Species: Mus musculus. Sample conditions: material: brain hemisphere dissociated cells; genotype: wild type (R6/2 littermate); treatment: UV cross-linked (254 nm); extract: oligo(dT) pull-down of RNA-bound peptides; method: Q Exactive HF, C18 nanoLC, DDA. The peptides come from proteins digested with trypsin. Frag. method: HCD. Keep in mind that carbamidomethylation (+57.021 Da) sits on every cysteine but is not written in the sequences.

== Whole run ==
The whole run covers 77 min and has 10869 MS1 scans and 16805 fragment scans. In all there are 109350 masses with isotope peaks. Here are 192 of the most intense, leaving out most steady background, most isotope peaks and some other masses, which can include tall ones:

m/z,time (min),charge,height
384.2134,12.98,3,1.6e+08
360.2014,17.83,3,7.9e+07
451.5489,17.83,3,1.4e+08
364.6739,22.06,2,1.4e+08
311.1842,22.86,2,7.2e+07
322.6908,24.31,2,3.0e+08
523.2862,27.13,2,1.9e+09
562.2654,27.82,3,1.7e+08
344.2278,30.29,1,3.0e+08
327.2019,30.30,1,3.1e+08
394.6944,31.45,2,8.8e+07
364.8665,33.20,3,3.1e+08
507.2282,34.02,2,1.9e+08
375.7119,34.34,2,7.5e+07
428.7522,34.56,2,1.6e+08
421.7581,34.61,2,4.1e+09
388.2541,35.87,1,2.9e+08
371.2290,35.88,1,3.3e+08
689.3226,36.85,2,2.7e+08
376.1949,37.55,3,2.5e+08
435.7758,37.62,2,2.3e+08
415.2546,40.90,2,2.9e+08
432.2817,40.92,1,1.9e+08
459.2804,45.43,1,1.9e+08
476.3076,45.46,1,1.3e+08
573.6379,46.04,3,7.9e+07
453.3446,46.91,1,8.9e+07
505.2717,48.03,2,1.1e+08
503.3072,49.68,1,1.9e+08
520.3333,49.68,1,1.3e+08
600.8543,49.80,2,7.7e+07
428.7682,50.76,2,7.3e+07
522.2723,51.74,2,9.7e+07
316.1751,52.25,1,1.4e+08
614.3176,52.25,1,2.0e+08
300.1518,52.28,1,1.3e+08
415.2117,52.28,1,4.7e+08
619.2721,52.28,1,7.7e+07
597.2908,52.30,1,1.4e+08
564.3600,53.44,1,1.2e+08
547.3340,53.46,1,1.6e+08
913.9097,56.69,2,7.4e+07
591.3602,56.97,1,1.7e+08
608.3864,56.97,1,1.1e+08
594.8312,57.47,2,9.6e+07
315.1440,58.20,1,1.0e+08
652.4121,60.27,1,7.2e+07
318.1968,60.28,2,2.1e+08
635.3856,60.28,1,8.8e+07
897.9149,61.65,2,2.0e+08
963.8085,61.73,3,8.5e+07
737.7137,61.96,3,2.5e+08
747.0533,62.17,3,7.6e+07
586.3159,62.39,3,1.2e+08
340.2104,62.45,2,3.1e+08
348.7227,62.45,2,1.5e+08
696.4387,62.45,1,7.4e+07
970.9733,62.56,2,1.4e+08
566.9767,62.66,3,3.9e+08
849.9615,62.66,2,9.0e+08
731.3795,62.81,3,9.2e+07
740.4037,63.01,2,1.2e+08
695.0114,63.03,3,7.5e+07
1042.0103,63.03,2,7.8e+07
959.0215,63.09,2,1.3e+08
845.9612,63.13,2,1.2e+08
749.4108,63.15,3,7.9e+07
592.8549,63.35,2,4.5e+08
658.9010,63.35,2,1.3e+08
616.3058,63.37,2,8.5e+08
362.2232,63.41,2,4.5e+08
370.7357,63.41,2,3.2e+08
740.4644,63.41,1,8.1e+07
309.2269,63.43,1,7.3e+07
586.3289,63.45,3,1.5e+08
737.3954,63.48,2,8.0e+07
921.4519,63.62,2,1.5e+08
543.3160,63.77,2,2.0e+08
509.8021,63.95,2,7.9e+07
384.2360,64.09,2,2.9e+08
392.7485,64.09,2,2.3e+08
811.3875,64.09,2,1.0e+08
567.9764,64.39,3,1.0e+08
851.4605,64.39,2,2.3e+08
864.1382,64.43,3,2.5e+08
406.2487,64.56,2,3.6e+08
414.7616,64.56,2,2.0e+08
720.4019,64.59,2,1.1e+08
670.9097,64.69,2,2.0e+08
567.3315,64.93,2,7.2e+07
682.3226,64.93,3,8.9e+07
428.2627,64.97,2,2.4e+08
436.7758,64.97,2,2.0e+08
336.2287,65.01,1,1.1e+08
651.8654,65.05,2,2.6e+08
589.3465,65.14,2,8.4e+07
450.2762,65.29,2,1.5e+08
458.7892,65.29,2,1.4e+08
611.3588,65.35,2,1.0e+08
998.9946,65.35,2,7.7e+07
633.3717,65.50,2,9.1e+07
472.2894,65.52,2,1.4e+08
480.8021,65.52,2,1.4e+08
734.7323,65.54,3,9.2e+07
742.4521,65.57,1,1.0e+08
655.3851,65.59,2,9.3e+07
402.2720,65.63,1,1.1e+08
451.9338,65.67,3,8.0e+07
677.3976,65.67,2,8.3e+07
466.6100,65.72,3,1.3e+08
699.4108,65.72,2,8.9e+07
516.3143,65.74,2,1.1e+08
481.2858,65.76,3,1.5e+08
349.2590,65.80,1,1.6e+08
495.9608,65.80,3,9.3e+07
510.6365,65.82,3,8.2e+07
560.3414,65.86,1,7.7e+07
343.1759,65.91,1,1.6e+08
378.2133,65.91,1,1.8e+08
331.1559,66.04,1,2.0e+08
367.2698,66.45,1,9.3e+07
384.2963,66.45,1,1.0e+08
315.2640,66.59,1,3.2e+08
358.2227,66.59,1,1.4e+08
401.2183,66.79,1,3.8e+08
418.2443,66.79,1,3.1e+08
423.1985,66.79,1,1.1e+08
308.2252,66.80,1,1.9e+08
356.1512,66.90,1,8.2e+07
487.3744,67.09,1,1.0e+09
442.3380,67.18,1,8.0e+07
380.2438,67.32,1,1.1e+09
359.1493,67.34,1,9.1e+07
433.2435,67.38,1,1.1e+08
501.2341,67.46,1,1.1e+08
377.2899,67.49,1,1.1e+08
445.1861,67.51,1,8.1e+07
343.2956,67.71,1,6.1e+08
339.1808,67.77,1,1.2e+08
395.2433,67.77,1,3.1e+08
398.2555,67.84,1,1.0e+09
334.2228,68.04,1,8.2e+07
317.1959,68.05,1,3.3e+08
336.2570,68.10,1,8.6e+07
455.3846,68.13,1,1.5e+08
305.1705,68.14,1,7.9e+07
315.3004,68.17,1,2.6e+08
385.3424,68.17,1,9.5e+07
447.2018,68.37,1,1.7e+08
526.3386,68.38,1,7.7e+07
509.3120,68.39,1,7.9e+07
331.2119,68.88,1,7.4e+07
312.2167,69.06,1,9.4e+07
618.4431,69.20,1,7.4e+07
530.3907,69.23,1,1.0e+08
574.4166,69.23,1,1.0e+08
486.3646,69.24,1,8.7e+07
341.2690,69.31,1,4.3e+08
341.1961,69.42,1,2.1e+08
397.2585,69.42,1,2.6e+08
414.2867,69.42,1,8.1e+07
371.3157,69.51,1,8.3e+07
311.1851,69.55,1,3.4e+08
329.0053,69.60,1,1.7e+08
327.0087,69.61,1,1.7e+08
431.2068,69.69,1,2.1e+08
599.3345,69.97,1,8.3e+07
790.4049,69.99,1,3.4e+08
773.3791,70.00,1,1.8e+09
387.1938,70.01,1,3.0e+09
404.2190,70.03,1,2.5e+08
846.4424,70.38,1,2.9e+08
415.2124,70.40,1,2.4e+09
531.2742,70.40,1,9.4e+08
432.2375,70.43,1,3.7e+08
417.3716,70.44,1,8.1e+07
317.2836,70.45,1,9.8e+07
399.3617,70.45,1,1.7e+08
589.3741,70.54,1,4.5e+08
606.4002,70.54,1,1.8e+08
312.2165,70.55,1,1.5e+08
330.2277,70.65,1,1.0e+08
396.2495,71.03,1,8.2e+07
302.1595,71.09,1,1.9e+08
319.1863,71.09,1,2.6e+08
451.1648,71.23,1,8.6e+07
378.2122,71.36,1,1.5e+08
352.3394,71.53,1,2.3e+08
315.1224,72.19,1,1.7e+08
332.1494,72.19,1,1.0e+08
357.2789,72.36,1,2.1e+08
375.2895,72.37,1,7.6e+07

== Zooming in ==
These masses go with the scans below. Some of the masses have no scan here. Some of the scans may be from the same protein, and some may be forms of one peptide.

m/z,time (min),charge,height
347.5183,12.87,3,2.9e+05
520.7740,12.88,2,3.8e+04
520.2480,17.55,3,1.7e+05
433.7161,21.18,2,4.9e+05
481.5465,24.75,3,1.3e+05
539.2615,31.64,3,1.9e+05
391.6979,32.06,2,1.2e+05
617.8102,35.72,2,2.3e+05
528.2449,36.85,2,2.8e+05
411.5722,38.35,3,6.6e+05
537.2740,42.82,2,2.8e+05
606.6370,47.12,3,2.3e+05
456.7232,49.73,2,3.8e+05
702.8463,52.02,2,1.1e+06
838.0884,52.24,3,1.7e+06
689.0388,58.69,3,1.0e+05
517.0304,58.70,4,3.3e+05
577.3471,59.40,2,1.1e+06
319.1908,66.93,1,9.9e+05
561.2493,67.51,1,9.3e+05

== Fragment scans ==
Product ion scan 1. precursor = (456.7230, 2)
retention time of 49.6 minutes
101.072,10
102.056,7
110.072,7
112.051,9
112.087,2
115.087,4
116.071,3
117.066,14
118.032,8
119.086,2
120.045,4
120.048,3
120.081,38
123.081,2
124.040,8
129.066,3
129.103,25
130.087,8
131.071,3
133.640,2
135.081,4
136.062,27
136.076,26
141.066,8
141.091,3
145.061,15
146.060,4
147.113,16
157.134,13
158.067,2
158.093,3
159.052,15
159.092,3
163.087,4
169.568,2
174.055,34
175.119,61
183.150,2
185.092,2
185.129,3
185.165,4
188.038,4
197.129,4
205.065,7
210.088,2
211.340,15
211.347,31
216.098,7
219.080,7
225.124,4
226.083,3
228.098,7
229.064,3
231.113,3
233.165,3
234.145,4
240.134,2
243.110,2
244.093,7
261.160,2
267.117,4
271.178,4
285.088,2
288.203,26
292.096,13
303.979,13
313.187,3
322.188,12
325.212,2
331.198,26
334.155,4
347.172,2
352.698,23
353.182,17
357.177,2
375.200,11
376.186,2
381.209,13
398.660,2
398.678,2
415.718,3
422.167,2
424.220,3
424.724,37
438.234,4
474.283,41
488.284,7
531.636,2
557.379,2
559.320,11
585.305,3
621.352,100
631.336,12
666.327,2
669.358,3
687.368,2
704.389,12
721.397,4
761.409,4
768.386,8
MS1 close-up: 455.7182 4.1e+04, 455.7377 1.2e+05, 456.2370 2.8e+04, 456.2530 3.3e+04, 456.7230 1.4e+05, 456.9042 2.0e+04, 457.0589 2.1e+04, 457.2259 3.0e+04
Hits:
1. SGM(+15.99)FWLR [very strong]
Labelled peaks: 621.352 is y4, 175.119 is y1, 474.283 is y3, 120.081 is imm(F), 424.724 is p-CH4SO(2+), 288.203 is y2, 145.061 is b2, 117.066 is a2, 292.096 is b3, 704.389 is y5-CH4SO, 768.386 is y5, 228.098 is b3-CH4SO, 271.178 is y2-NH3, 761.409 is y6-CH4SO, 158.093 is y1-NH3, 159.092 is imm(W), 112.087 is imm(R-NH3), 376.186 is y5-NH3(2+)

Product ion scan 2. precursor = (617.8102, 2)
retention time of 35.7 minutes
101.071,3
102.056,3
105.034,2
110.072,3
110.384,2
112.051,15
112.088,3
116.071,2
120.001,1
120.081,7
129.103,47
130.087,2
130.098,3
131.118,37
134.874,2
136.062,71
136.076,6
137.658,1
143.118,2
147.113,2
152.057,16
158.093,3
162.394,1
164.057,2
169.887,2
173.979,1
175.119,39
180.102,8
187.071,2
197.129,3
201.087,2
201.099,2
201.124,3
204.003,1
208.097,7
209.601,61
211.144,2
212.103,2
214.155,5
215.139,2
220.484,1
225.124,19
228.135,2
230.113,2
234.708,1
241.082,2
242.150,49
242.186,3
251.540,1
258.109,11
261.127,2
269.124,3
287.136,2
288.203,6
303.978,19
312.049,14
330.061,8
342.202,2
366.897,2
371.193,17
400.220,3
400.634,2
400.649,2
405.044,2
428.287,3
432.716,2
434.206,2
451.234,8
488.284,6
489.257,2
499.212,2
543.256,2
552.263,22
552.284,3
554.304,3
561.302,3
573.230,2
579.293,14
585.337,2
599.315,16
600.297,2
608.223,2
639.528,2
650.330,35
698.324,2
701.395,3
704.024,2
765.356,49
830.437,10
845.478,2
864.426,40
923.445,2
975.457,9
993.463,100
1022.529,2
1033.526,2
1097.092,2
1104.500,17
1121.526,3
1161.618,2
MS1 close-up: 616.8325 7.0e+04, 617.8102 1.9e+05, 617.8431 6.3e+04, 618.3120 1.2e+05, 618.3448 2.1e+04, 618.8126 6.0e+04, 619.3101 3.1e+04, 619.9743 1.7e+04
Hits:
1. IQEVDAQM(+31.99)LR [strong]
Labelled peaks: 993.463 is y8, 765.356 is y6, 242.150 is b2, 864.426 is y7, 175.119 is y1, 650.330 is y5, 552.263 is y9-H2O(2+), 225.124 is b2-NH3, 371.193 is b3, 1104.500 is y9-NH3, 579.293 is y4, 258.109 is internal QE, 975.457 is y8-H2O, 451.234 is y3, 288.203 is y2, 214.155 is a2, 1121.526 is y9, 102.056 is imm(E), 158.093 is y1-NH3, 101.071 is imm(Q), 112.088 is imm(R-NH3), 434.206 is y3-NH3, 230.113 is internal QE-CO, 432.716 is y7(2+), 187.071 is internal DA

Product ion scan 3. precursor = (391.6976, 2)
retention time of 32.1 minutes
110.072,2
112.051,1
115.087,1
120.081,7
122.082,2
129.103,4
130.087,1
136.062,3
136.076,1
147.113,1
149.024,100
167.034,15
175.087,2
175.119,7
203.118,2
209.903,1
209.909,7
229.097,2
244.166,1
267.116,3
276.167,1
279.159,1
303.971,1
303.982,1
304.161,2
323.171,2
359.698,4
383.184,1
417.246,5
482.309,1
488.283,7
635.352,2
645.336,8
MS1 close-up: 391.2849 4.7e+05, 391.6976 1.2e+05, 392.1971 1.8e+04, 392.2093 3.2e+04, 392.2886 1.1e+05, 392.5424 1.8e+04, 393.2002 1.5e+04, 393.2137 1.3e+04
Hits:
1. M(+15.99)FAAAQK [strong]
Labelled peaks: 120.081 is imm(F), 488.283 is y5, 417.246 is y4, 129.103 is y1-H2O, 359.698 is p-CH4SO(2+), 267.116 is a2, 635.352 is y6, 147.113 is y1, 130.087 is y1-NH3, 383.184 is p-NH3(2+)

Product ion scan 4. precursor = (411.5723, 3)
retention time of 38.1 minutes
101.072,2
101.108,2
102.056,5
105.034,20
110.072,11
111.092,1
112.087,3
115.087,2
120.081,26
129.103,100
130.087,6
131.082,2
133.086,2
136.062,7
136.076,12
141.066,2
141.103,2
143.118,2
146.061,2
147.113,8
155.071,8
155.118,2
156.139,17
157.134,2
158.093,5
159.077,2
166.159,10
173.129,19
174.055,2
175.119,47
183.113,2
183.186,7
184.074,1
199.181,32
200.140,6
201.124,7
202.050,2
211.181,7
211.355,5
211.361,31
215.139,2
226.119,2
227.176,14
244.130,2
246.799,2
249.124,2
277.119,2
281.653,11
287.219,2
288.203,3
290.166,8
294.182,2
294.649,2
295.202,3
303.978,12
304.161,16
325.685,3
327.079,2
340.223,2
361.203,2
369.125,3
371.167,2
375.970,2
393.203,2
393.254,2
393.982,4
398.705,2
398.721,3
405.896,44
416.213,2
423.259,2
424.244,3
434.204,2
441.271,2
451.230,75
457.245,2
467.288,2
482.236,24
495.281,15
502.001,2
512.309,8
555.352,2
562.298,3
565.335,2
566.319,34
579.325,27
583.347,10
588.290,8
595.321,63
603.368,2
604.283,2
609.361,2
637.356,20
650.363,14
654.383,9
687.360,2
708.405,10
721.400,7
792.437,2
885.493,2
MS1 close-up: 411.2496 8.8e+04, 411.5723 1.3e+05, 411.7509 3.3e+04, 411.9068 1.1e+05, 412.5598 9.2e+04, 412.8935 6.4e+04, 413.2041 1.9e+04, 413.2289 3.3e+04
Hits: unknown

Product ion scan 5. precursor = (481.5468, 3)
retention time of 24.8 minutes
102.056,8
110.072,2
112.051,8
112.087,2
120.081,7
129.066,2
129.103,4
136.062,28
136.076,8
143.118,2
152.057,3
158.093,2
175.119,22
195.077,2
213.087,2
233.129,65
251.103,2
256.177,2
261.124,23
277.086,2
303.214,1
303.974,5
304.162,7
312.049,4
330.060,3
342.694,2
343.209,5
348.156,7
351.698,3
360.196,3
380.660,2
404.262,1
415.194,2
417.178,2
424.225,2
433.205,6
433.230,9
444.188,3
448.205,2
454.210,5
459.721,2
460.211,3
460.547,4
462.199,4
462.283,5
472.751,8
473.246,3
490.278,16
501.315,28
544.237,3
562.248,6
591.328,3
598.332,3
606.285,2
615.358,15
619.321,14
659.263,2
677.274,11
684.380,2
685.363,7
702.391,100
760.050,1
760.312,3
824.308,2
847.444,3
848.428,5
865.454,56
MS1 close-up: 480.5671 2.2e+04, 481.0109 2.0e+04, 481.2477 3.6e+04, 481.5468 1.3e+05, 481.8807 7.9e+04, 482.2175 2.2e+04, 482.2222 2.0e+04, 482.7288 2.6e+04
Hits:
1. RVSFEM(+15.99)DEEER [very strong]
Labelled peaks: 175.119 is y1, 490.278 is b4, 619.321 is b5, 677.274 is y5, 102.056 is imm(E), 304.162 is y2, 120.081 is imm(F), 433.205 is y3, 562.248 is y4, 343.209 is b3, 462.283 is a4, 460.547 is p-CH4SO(3+) M+1, 591.328 is a5, 460.211 is p-CH4SO(3+), 544.237 is y4-H2O, 760.312 is y6-CH4SO, 112.087 is imm(R-NH3), 256.177 is b2, 824.308 is y6, 659.263 is y5-H2O, 415.194 is y3-H2O, 158.093 is y1-NH3

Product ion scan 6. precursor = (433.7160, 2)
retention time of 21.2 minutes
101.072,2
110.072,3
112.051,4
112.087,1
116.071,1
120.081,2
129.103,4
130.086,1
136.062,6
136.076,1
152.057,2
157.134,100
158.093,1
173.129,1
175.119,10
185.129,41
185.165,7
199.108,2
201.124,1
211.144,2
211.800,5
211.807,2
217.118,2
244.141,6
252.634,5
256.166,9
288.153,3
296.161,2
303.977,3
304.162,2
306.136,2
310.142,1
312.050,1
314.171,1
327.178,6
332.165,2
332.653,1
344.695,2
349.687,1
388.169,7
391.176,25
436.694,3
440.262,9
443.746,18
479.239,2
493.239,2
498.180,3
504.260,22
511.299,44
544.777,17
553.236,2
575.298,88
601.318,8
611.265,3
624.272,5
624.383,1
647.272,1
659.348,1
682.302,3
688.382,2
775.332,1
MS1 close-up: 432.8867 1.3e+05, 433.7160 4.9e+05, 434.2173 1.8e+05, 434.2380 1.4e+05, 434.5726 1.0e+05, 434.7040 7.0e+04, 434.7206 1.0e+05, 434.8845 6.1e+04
Hits:
1. ALAIM(+31.99)CR [strong]
Labelled peaks: 157.134 is a2, 185.129 is b2, 175.119 is y1, 256.166 is b3, 498.180 is y3, 682.302 is y5, 611.265 is y4, 306.136 is y4(2+), 112.087 is imm(R-NH3), 158.093 is y1-NH3

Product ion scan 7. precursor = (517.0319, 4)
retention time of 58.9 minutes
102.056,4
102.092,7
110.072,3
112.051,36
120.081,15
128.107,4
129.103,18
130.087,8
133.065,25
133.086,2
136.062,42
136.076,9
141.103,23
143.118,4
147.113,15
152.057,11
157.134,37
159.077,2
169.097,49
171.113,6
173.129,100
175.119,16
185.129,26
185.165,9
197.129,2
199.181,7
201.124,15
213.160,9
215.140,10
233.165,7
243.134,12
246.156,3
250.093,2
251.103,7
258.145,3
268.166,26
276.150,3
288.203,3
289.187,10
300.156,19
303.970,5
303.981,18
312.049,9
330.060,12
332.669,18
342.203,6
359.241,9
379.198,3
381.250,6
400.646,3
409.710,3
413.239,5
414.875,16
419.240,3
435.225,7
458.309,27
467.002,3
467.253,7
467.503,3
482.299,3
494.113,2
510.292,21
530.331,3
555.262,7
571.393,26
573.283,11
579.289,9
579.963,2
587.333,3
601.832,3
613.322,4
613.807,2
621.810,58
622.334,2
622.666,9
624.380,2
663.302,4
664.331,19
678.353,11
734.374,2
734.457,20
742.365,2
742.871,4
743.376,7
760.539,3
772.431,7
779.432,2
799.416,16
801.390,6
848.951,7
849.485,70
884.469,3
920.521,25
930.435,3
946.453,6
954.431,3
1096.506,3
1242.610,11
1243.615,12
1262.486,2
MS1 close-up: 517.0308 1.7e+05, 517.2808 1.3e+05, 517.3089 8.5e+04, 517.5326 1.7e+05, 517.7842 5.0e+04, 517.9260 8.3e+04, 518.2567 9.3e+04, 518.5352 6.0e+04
Hits:
1. SIPAVLEIPSKEHPYDAAK [very strong]
Labelled peaks: 173.129 is a2, 621.810 is y11(2+), 268.166 is internal PAV, 510.292 is internal PAVLE, 664.331 is y6, 332.669 is y6(2+), 129.103 is y1-H2O, 414.875 is y11(3+), 799.416 is y14(2+), 147.113 is y1, 201.124 is b2, 1243.615 is y11 M+1, 573.283 is y10(2+), 1242.610 is y11, 678.353 is y12(2+), 289.187 is y3, 136.076 is imm(Y), 579.289 is internal PSKEH, 130.087 is y1-NH3, 848.951 is y15(2+), 381.250 is internal IPAV, 801.390 is y7, 342.203 is internal VLE, 413.239 is internal AVLE, 742.871 is y13(2+), 102.056 is imm(E), 884.469 is y16(2+), 467.002 is y17(4+), 110.072 is imm(H), 930.435 is y8, 622.334 is y17(3+)
Likely interfering peptide: LADYLVLAR/2 at m/z 517.31, with 175.119 is y1, 185.129 is b2, 246.156 is y2, 300.156 is b3, 359.241 is y3, 458.309 is y4, 571.393 is y5, 734.457 is y6, 849.485 is y7, 920.521 is y8

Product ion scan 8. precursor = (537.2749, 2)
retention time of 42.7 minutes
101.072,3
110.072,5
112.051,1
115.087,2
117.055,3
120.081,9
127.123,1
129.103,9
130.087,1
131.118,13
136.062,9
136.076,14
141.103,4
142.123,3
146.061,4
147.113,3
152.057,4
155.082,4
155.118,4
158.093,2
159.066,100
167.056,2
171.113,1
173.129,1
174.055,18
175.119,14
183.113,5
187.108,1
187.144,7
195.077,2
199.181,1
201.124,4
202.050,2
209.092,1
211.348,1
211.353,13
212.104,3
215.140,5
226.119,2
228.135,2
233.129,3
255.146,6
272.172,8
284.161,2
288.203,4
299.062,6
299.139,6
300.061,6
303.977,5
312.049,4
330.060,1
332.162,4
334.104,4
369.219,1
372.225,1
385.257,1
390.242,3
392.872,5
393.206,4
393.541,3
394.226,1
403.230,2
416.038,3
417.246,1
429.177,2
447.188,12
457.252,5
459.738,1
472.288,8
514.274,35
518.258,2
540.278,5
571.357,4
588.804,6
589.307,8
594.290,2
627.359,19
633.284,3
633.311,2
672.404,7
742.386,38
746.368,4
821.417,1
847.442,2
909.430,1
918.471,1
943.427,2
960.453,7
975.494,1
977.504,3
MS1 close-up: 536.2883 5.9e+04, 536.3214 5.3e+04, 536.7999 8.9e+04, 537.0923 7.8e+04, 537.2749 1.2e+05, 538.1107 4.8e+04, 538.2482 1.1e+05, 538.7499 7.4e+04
Hits:
1. LW(+31.99)DIGGQPR [strong]
Labelled peaks: 742.386 is y7, 514.274 is y5, 627.359 is y6, 175.119 is y1, 447.188 is b3, 272.172 is y2, 960.453 is y8, 255.146 is y2-NH3, 457.252 is y4, 332.162 is b2, 101.072 is imm(Q), 158.093 is y1-NH3, 429.177 is b3-H2O, 943.427 is y8-NH3, 228.135 is internal IGG

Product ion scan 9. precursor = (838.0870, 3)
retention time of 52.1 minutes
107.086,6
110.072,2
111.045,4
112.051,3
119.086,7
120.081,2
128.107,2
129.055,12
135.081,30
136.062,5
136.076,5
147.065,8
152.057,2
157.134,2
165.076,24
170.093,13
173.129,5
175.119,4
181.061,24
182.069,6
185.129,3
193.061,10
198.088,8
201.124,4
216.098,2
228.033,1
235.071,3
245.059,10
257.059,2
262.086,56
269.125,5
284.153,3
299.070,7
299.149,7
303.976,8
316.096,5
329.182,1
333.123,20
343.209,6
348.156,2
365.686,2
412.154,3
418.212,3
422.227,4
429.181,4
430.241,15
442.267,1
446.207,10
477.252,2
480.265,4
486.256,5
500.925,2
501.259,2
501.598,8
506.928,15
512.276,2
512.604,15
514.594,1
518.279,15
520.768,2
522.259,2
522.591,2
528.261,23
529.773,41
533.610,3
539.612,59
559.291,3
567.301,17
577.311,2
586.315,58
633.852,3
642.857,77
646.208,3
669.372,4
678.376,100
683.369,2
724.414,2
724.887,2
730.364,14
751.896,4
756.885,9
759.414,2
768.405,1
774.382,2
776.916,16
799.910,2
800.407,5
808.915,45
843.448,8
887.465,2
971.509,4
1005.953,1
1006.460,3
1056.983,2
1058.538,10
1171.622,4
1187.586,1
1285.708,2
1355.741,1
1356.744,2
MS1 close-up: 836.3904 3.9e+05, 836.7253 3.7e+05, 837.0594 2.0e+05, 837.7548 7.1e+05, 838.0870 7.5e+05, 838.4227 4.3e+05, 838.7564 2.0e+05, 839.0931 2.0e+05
Hits: unknown

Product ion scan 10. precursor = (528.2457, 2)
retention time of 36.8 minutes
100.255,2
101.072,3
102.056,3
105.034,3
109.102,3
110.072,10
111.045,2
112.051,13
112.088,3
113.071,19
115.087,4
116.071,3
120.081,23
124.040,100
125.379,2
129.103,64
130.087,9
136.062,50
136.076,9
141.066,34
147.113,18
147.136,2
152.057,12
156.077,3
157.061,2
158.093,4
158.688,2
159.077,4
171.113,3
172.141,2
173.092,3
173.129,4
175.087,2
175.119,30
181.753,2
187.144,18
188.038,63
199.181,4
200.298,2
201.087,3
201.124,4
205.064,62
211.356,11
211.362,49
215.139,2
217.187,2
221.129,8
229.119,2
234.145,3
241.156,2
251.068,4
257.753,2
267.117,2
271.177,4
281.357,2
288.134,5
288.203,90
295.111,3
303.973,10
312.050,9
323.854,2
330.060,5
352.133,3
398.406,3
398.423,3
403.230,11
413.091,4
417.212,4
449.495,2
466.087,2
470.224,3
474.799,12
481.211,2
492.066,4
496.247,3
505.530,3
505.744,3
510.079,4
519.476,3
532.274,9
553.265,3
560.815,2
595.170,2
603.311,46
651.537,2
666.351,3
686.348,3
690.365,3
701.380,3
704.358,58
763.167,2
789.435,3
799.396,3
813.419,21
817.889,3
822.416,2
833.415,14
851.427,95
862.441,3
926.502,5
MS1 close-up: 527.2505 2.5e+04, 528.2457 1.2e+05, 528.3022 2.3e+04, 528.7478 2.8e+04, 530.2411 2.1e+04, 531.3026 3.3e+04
Hits:
1. GM(+15.99)FTAEDLR [very strong]
Labelled peaks: 851.427 is y7, 288.203 is y2, 205.064 is b2, 704.358 is y6, 603.311 is y5, 141.066 is b2-CH4SO, 175.119 is y1, 120.081 is imm(F), 833.415 is y7-H2O, 403.230 is y3, 532.274 is y4, 288.134 is b3-CH4SO, 158.093 is y1-NH3, 417.212 is y7-H2O(2+), 271.177 is y2-NH3, 496.247 is p-CH4SO(2+), 352.133 is b3, 686.348 is y6-H2O, 102.056 is imm(E), 112.088 is imm(R-NH3)

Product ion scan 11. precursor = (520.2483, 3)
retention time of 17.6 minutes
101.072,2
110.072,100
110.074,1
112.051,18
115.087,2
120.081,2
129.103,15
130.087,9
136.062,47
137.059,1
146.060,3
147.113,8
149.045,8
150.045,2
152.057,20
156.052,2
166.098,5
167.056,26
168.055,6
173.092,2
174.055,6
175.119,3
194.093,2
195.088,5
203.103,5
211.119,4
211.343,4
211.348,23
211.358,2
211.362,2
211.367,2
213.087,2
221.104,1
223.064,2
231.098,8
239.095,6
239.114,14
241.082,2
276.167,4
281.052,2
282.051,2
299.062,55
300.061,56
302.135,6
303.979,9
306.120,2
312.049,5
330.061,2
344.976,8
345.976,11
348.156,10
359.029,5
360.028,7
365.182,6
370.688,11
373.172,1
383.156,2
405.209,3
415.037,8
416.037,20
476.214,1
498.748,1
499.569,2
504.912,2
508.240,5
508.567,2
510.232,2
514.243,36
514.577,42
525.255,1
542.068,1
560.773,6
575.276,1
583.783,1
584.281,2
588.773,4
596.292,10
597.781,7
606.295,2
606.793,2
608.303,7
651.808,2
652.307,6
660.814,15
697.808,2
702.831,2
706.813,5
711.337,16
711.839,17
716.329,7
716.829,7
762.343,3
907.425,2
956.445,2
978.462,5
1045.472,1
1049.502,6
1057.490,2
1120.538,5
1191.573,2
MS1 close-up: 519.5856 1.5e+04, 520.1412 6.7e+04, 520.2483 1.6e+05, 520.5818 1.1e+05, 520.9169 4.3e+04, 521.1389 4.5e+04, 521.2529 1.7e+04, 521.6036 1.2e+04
Hits:
1. HTEAAAAQREEW(+31.99)K [strong]
Labelled peaks: 110.072 is imm(H), 514.577 is p-H2O(3+) M+1, 514.243 is p-H2O(3+), 711.839 is y12(2+) M+1, 711.337 is y12(2+), 660.814 is y11(2+), 129.103 is y1-H2O, 239.114 is b2, 348.156 is y2-NH3, 596.292 is y10(2+), 130.087 is y1-NH3, 147.113 is y1, 597.781 is b11(2+), 1049.502 is y8, 302.135 is internal TEA, 560.773 is y9(2+), 652.307 is b7, 365.182 is y2, 706.813 is b12(2+), 978.462 is y7, 1120.538 is y9, 588.773 is b11-H2O(2+), 211.119 is a2, 101.072 is imm(Q), 510.232 is b5, 651.808 is y11-H2O(2+), 907.425 is y6, 697.808 is b12-H2O(2+), 1191.573 is y10, 221.104 is b2-H2O, 373.172 is internal TEAA, 476.214 is y3-H2O, 525.255 is y8(2+)

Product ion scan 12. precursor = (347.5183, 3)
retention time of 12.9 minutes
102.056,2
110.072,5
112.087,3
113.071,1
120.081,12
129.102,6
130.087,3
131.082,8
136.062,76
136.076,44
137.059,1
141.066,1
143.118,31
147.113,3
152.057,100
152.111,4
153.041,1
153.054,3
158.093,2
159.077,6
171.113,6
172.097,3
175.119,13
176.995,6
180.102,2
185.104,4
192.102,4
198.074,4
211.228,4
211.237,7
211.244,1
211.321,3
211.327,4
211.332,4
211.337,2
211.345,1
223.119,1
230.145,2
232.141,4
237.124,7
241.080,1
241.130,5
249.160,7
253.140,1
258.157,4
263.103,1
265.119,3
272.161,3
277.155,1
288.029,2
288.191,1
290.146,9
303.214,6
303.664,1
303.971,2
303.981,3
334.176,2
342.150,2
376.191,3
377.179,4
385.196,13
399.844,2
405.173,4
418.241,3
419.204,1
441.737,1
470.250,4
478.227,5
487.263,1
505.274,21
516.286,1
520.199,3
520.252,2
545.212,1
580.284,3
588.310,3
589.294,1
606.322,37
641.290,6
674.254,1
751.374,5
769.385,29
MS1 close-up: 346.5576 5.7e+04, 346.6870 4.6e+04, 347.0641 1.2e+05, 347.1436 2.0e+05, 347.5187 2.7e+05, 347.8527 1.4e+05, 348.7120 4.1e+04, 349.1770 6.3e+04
Hits:
1. TGIYTSDRK [very strong]
Labelled peaks: 136.076 is imm(Y), 606.322 is y5, 769.385 is y6, 505.274 is y4, 385.196 is y6(2+), 131.082 is a2, 303.214 is y2, 159.077 is b2, 129.102 is y1-H2O, 751.374 is y6-H2O, 470.250 is y8(2+), 152.111 is y2(2+), 418.241 is y3, 272.161 is b3, 147.113 is y1, 130.087 is y1-NH3, 376.191 is y6-H2O(2+), 588.310 is y5-H2O, 112.087 is imm(R-NH3), 334.176 is internal GIY, 589.294 is y5-NH3, 487.263 is y4-H2O, 141.066 is b2-H2O, 303.664 is y5(2+), 441.737 is y7(2+), 253.140 is y4(2+)

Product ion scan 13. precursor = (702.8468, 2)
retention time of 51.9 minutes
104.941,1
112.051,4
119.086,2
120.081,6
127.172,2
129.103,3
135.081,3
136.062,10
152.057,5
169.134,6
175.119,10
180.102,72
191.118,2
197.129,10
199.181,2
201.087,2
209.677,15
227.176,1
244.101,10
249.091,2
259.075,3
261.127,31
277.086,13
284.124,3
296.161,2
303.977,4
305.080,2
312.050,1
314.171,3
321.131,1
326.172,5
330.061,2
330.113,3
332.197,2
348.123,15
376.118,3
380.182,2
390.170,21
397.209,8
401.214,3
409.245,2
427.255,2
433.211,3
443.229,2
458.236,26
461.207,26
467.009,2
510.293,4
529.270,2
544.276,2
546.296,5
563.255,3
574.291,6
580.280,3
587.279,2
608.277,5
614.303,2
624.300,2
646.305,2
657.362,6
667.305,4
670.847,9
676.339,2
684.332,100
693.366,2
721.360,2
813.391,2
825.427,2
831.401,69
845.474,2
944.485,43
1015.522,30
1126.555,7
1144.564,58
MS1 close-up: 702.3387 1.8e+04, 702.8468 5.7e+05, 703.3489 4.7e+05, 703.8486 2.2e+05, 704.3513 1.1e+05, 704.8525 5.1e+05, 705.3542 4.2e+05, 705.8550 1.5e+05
Hits:
1. LM(+15.99)EALFPEGPER [very strong]
Labelled peaks: 684.332 is y6, 831.401 is y7, 1144.564 is y10, 944.485 is y8, 261.127 is b2, 1015.522 is y9, 458.236 is y4, 461.207 is b4, 390.170 is b3, 348.123 is internal M(+15.99)EA, 277.086 is internal M(+15.99)E, 197.129 is b2-CH4SO, 175.119 is y1, 670.847 is p-CH4SO(2+), 397.209 is b4-CH4SO, 1126.555 is y10-H2O, 574.291 is b5, 657.362 is b6-CH4SO, 120.081 is imm(F), 546.296 is a5, 326.172 is b3-CH4SO, 667.305 is y6-NH3, 510.293 is b5-CH4SO, 314.171 is internal EAL, 284.124 is internal PEG, 433.211 is a4, 330.113 is internal M(+15.99)EA-H2O, 401.214 is y3, 259.075 is internal M(+15.99)E-H2O, 587.279 is y5, 693.366 is a6, 721.360 is b6, 201.087 is internal EA, 249.091 is internal M(+15.99)E-CO, 332.197 is internal ALF, 614.303 is y11-CH4SO(2+), 813.391 is y7-H2O, 296.161 is internal EAL-H2O, 646.305 is y11(2+)

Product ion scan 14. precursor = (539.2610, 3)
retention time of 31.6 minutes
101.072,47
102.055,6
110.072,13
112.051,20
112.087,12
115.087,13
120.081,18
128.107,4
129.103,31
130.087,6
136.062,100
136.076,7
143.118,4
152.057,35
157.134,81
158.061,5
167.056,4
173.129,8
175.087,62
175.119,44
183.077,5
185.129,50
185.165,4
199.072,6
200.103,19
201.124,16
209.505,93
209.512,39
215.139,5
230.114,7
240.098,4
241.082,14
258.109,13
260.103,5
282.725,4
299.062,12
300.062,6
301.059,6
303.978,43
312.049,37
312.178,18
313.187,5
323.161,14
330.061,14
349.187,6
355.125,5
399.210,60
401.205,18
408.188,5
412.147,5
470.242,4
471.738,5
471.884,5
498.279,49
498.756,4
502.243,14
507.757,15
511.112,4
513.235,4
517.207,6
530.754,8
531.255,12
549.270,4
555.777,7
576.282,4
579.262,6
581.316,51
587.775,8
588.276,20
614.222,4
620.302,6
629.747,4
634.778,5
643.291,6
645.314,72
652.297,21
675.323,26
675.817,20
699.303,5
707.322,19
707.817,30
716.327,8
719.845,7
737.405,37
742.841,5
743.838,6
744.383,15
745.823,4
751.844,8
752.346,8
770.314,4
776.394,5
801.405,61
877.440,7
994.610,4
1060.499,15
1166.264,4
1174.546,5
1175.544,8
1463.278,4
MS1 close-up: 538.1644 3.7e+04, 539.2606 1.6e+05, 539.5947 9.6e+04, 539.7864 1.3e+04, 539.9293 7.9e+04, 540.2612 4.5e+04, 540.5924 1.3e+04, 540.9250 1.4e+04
Hits:
1. LAQENGW(+15.99)GVM(+15.99)VSHR [strong]
Labelled peaks: 157.134 is a2, 645.314 is y5, 801.405 is y7, 399.210 is y3, 581.316 is y5-CH4SO, 185.129 is b2, 498.279 is y4, 101.072 is imm(Q), 175.119 is y1, 737.405 is y7-CH4SO, 707.817 is y12-NH3(2+), 652.297 is y11(2+), 707.322 is y12-H2O(2+), 312.178 is y2, 401.205 is y7(2+), 1060.499 is y9, 744.383 is y6, 502.243 is y8(2+), 323.161 is y5(2+), 110.072 is imm(H), 112.087 is imm(R-NH3), 752.346 is y13(2+) M+1, 751.844 is y13(2+), 587.775 is y10(2+), 530.754 is y9(2+), 716.327 is y12(2+), 555.777 is y10-CH4SO(2+), 719.845 is y13-CH4SO(2+), 643.291 is y11-H2O(2+), 102.055 is imm(E), 579.262 is y10-NH3(2+), 620.302 is y11-CH4SO(2+), 742.841 is y13-H2O(2+), 1174.546 is y10, 313.187 is b3, 470.242 is y8-CH4SO(2+), 498.756 is y9-CH4SO(2+)

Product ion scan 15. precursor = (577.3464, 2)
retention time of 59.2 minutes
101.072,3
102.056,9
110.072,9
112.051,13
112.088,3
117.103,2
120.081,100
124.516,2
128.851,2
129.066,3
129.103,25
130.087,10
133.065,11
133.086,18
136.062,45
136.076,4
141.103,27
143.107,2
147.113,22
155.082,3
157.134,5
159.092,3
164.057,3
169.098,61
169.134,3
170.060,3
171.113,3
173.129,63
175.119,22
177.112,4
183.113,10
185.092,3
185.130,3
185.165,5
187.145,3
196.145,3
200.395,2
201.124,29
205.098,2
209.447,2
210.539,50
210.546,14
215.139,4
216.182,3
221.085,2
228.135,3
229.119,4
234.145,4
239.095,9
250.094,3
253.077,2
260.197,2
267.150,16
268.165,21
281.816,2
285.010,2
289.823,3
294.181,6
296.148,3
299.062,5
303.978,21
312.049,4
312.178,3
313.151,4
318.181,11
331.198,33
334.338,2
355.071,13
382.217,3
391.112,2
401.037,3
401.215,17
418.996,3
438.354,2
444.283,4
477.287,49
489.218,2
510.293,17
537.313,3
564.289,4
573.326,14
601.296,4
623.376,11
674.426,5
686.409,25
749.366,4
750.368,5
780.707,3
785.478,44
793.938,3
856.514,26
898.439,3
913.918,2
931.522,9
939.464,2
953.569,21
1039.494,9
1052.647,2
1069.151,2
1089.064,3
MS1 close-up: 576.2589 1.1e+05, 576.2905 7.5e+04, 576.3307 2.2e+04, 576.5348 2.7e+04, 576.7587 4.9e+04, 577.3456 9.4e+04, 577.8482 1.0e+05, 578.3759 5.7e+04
Against scan 7, the neutral mass is about 911.42 Da lighter. Shared peaks include scan 7's b2 and y1. Moved by the same mass: that scan's y11 to 331.198 (y3 here).
Hits:
1. SIPAVLEIPSK [very strong]
Labelled peaks: 173.129 is a2, 477.287 is y9(2+), 785.478 is y7, 331.198 is y3, 201.124 is b2, 856.514 is y8, 129.103 is y1-H2O, 686.409 is y6, 147.113 is y1, 953.569 is y9, 268.165 is internal PAV, 510.293 is internal PAVLE, 573.326 is y5, 623.376 is internal PAVLEI, 183.113 is b2-H2O, 130.087 is y1-NH3, 102.056 is imm(E), 444.283 is y4, 234.145 is y2

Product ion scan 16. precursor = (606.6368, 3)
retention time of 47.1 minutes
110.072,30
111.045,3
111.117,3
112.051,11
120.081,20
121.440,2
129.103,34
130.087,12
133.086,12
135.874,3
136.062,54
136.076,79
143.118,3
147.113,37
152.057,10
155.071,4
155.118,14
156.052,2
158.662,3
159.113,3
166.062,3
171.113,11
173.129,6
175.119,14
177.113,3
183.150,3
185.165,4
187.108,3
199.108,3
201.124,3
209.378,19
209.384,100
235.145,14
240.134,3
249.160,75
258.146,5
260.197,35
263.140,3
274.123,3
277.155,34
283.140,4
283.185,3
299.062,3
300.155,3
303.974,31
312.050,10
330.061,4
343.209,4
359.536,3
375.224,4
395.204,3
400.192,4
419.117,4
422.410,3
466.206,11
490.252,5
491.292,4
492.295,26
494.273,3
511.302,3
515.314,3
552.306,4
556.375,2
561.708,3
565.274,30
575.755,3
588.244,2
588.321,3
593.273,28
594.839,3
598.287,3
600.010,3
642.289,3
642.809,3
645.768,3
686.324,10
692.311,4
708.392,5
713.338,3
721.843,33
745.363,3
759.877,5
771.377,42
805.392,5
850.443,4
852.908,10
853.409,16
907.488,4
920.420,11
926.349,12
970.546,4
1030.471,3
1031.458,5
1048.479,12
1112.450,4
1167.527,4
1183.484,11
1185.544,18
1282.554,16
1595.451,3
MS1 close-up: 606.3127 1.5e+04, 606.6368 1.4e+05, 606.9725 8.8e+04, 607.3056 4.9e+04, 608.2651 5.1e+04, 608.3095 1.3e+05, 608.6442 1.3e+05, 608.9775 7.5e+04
Hits:
1. IYVASVHQDLSDDDIK [very strong]
Labelled peaks: 136.076 is imm(Y), 249.160 is a2, 771.377 is y14(2+), 147.113 is y1, 260.197 is y2, 129.103 is y1-H2O, 277.155 is b2, 721.843 is y13(2+), 110.072 is imm(H), 593.273 is y10(2+), 1185.544 is y10, 853.409 is y15(2+) M+1, 235.145 is internal YV-CO, 1048.479 is y9, 130.087 is y1-NH3, 920.420 is y8, 171.113 is internal VA, 852.908 is y15(2+), 686.324 is y12(2+), 173.129 is internal LS-CO, 258.146 is internal VAS, 805.392 is y7, 1031.458 is y9-NH3, 490.252 is y4, 1167.527 is y10-H2O, 692.311 is y6, 375.224 is y3, 713.338 is b13-H2O(2+), 159.113 is internal SV-CO, 263.140 is internal YV, 395.204 is internal ASVH, 187.108 is internal SV, 240.134 is internal VAS-H2O, 1030.471 is y9-H2O, 201.124 is internal LS, 642.809 is y11(2+), 143.118 is internal VA-CO

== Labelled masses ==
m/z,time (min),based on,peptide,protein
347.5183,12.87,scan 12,TGIYTSDRK,Mrpl41
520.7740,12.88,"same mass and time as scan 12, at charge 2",TGIYTSDRK,Mrpl41
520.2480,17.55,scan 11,HTEAAAAQREEW(+31.99)K,Hnrnpd
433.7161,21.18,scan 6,ALAIM(+31.99)CR,Puf60
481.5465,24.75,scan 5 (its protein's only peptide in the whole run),RVSFEM(+15.99)DEEER,Chchd6 (rests on one peptide)
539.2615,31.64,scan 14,LAQENGW(+15.99)GVM(+15.99)VSHR,Eno2
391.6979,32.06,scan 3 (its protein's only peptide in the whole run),M(+15.99)FAAAQK,Mdn1 (rests on one peptide)
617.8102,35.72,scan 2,IQEVDAQM(+31.99)LR,Uqcrc1
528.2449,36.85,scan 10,GM(+15.99)FTAEDLR,Atp6v1f
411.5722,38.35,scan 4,not assigned,-
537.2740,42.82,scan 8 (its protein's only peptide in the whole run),LW(+31.99)DIGGQPR,Arl8b (or a close relative) (rests on one peptide)
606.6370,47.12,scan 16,IYVASVHQDLSDDDIK,Puf60
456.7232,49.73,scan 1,SGM(+15.99)FWLR,Uqcrc1
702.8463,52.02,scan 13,LM(+15.99)EALFPEGPER,Arhgef2
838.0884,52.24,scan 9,not assigned,-
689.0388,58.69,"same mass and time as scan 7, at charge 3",SIPAVLEIPSKEHPYDAAK,Atp6v1f
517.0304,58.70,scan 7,SIPAVLEIPSKEHPYDAAK,Atp6v1f
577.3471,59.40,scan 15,SIPAVLEIPSK,Atp6v1f
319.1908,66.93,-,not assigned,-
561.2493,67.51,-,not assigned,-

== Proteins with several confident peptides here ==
- Scans 1 and 2: 2 peptides of Cytochrome b-c1 complex subunit 1, mitochondrial (Uqcrc1, Q9CZ13). These scans cover residues 433-442 and 473-479 of its 480 residues.
- Scans 6 and 16: 2 peptides of Poly(U)-binding-splicing factor PUF60 (Puf60, Q3UEB3). These scans cover residues 129-135 and 233-248 of its 564 residues.
- Scans 7, 10 and 15: 3 peptides of V-type proton ATPase subunit F (Atp6v1f, Q9D1K2). These scans cover residues 84-102 and 111-119 of its 119 residues.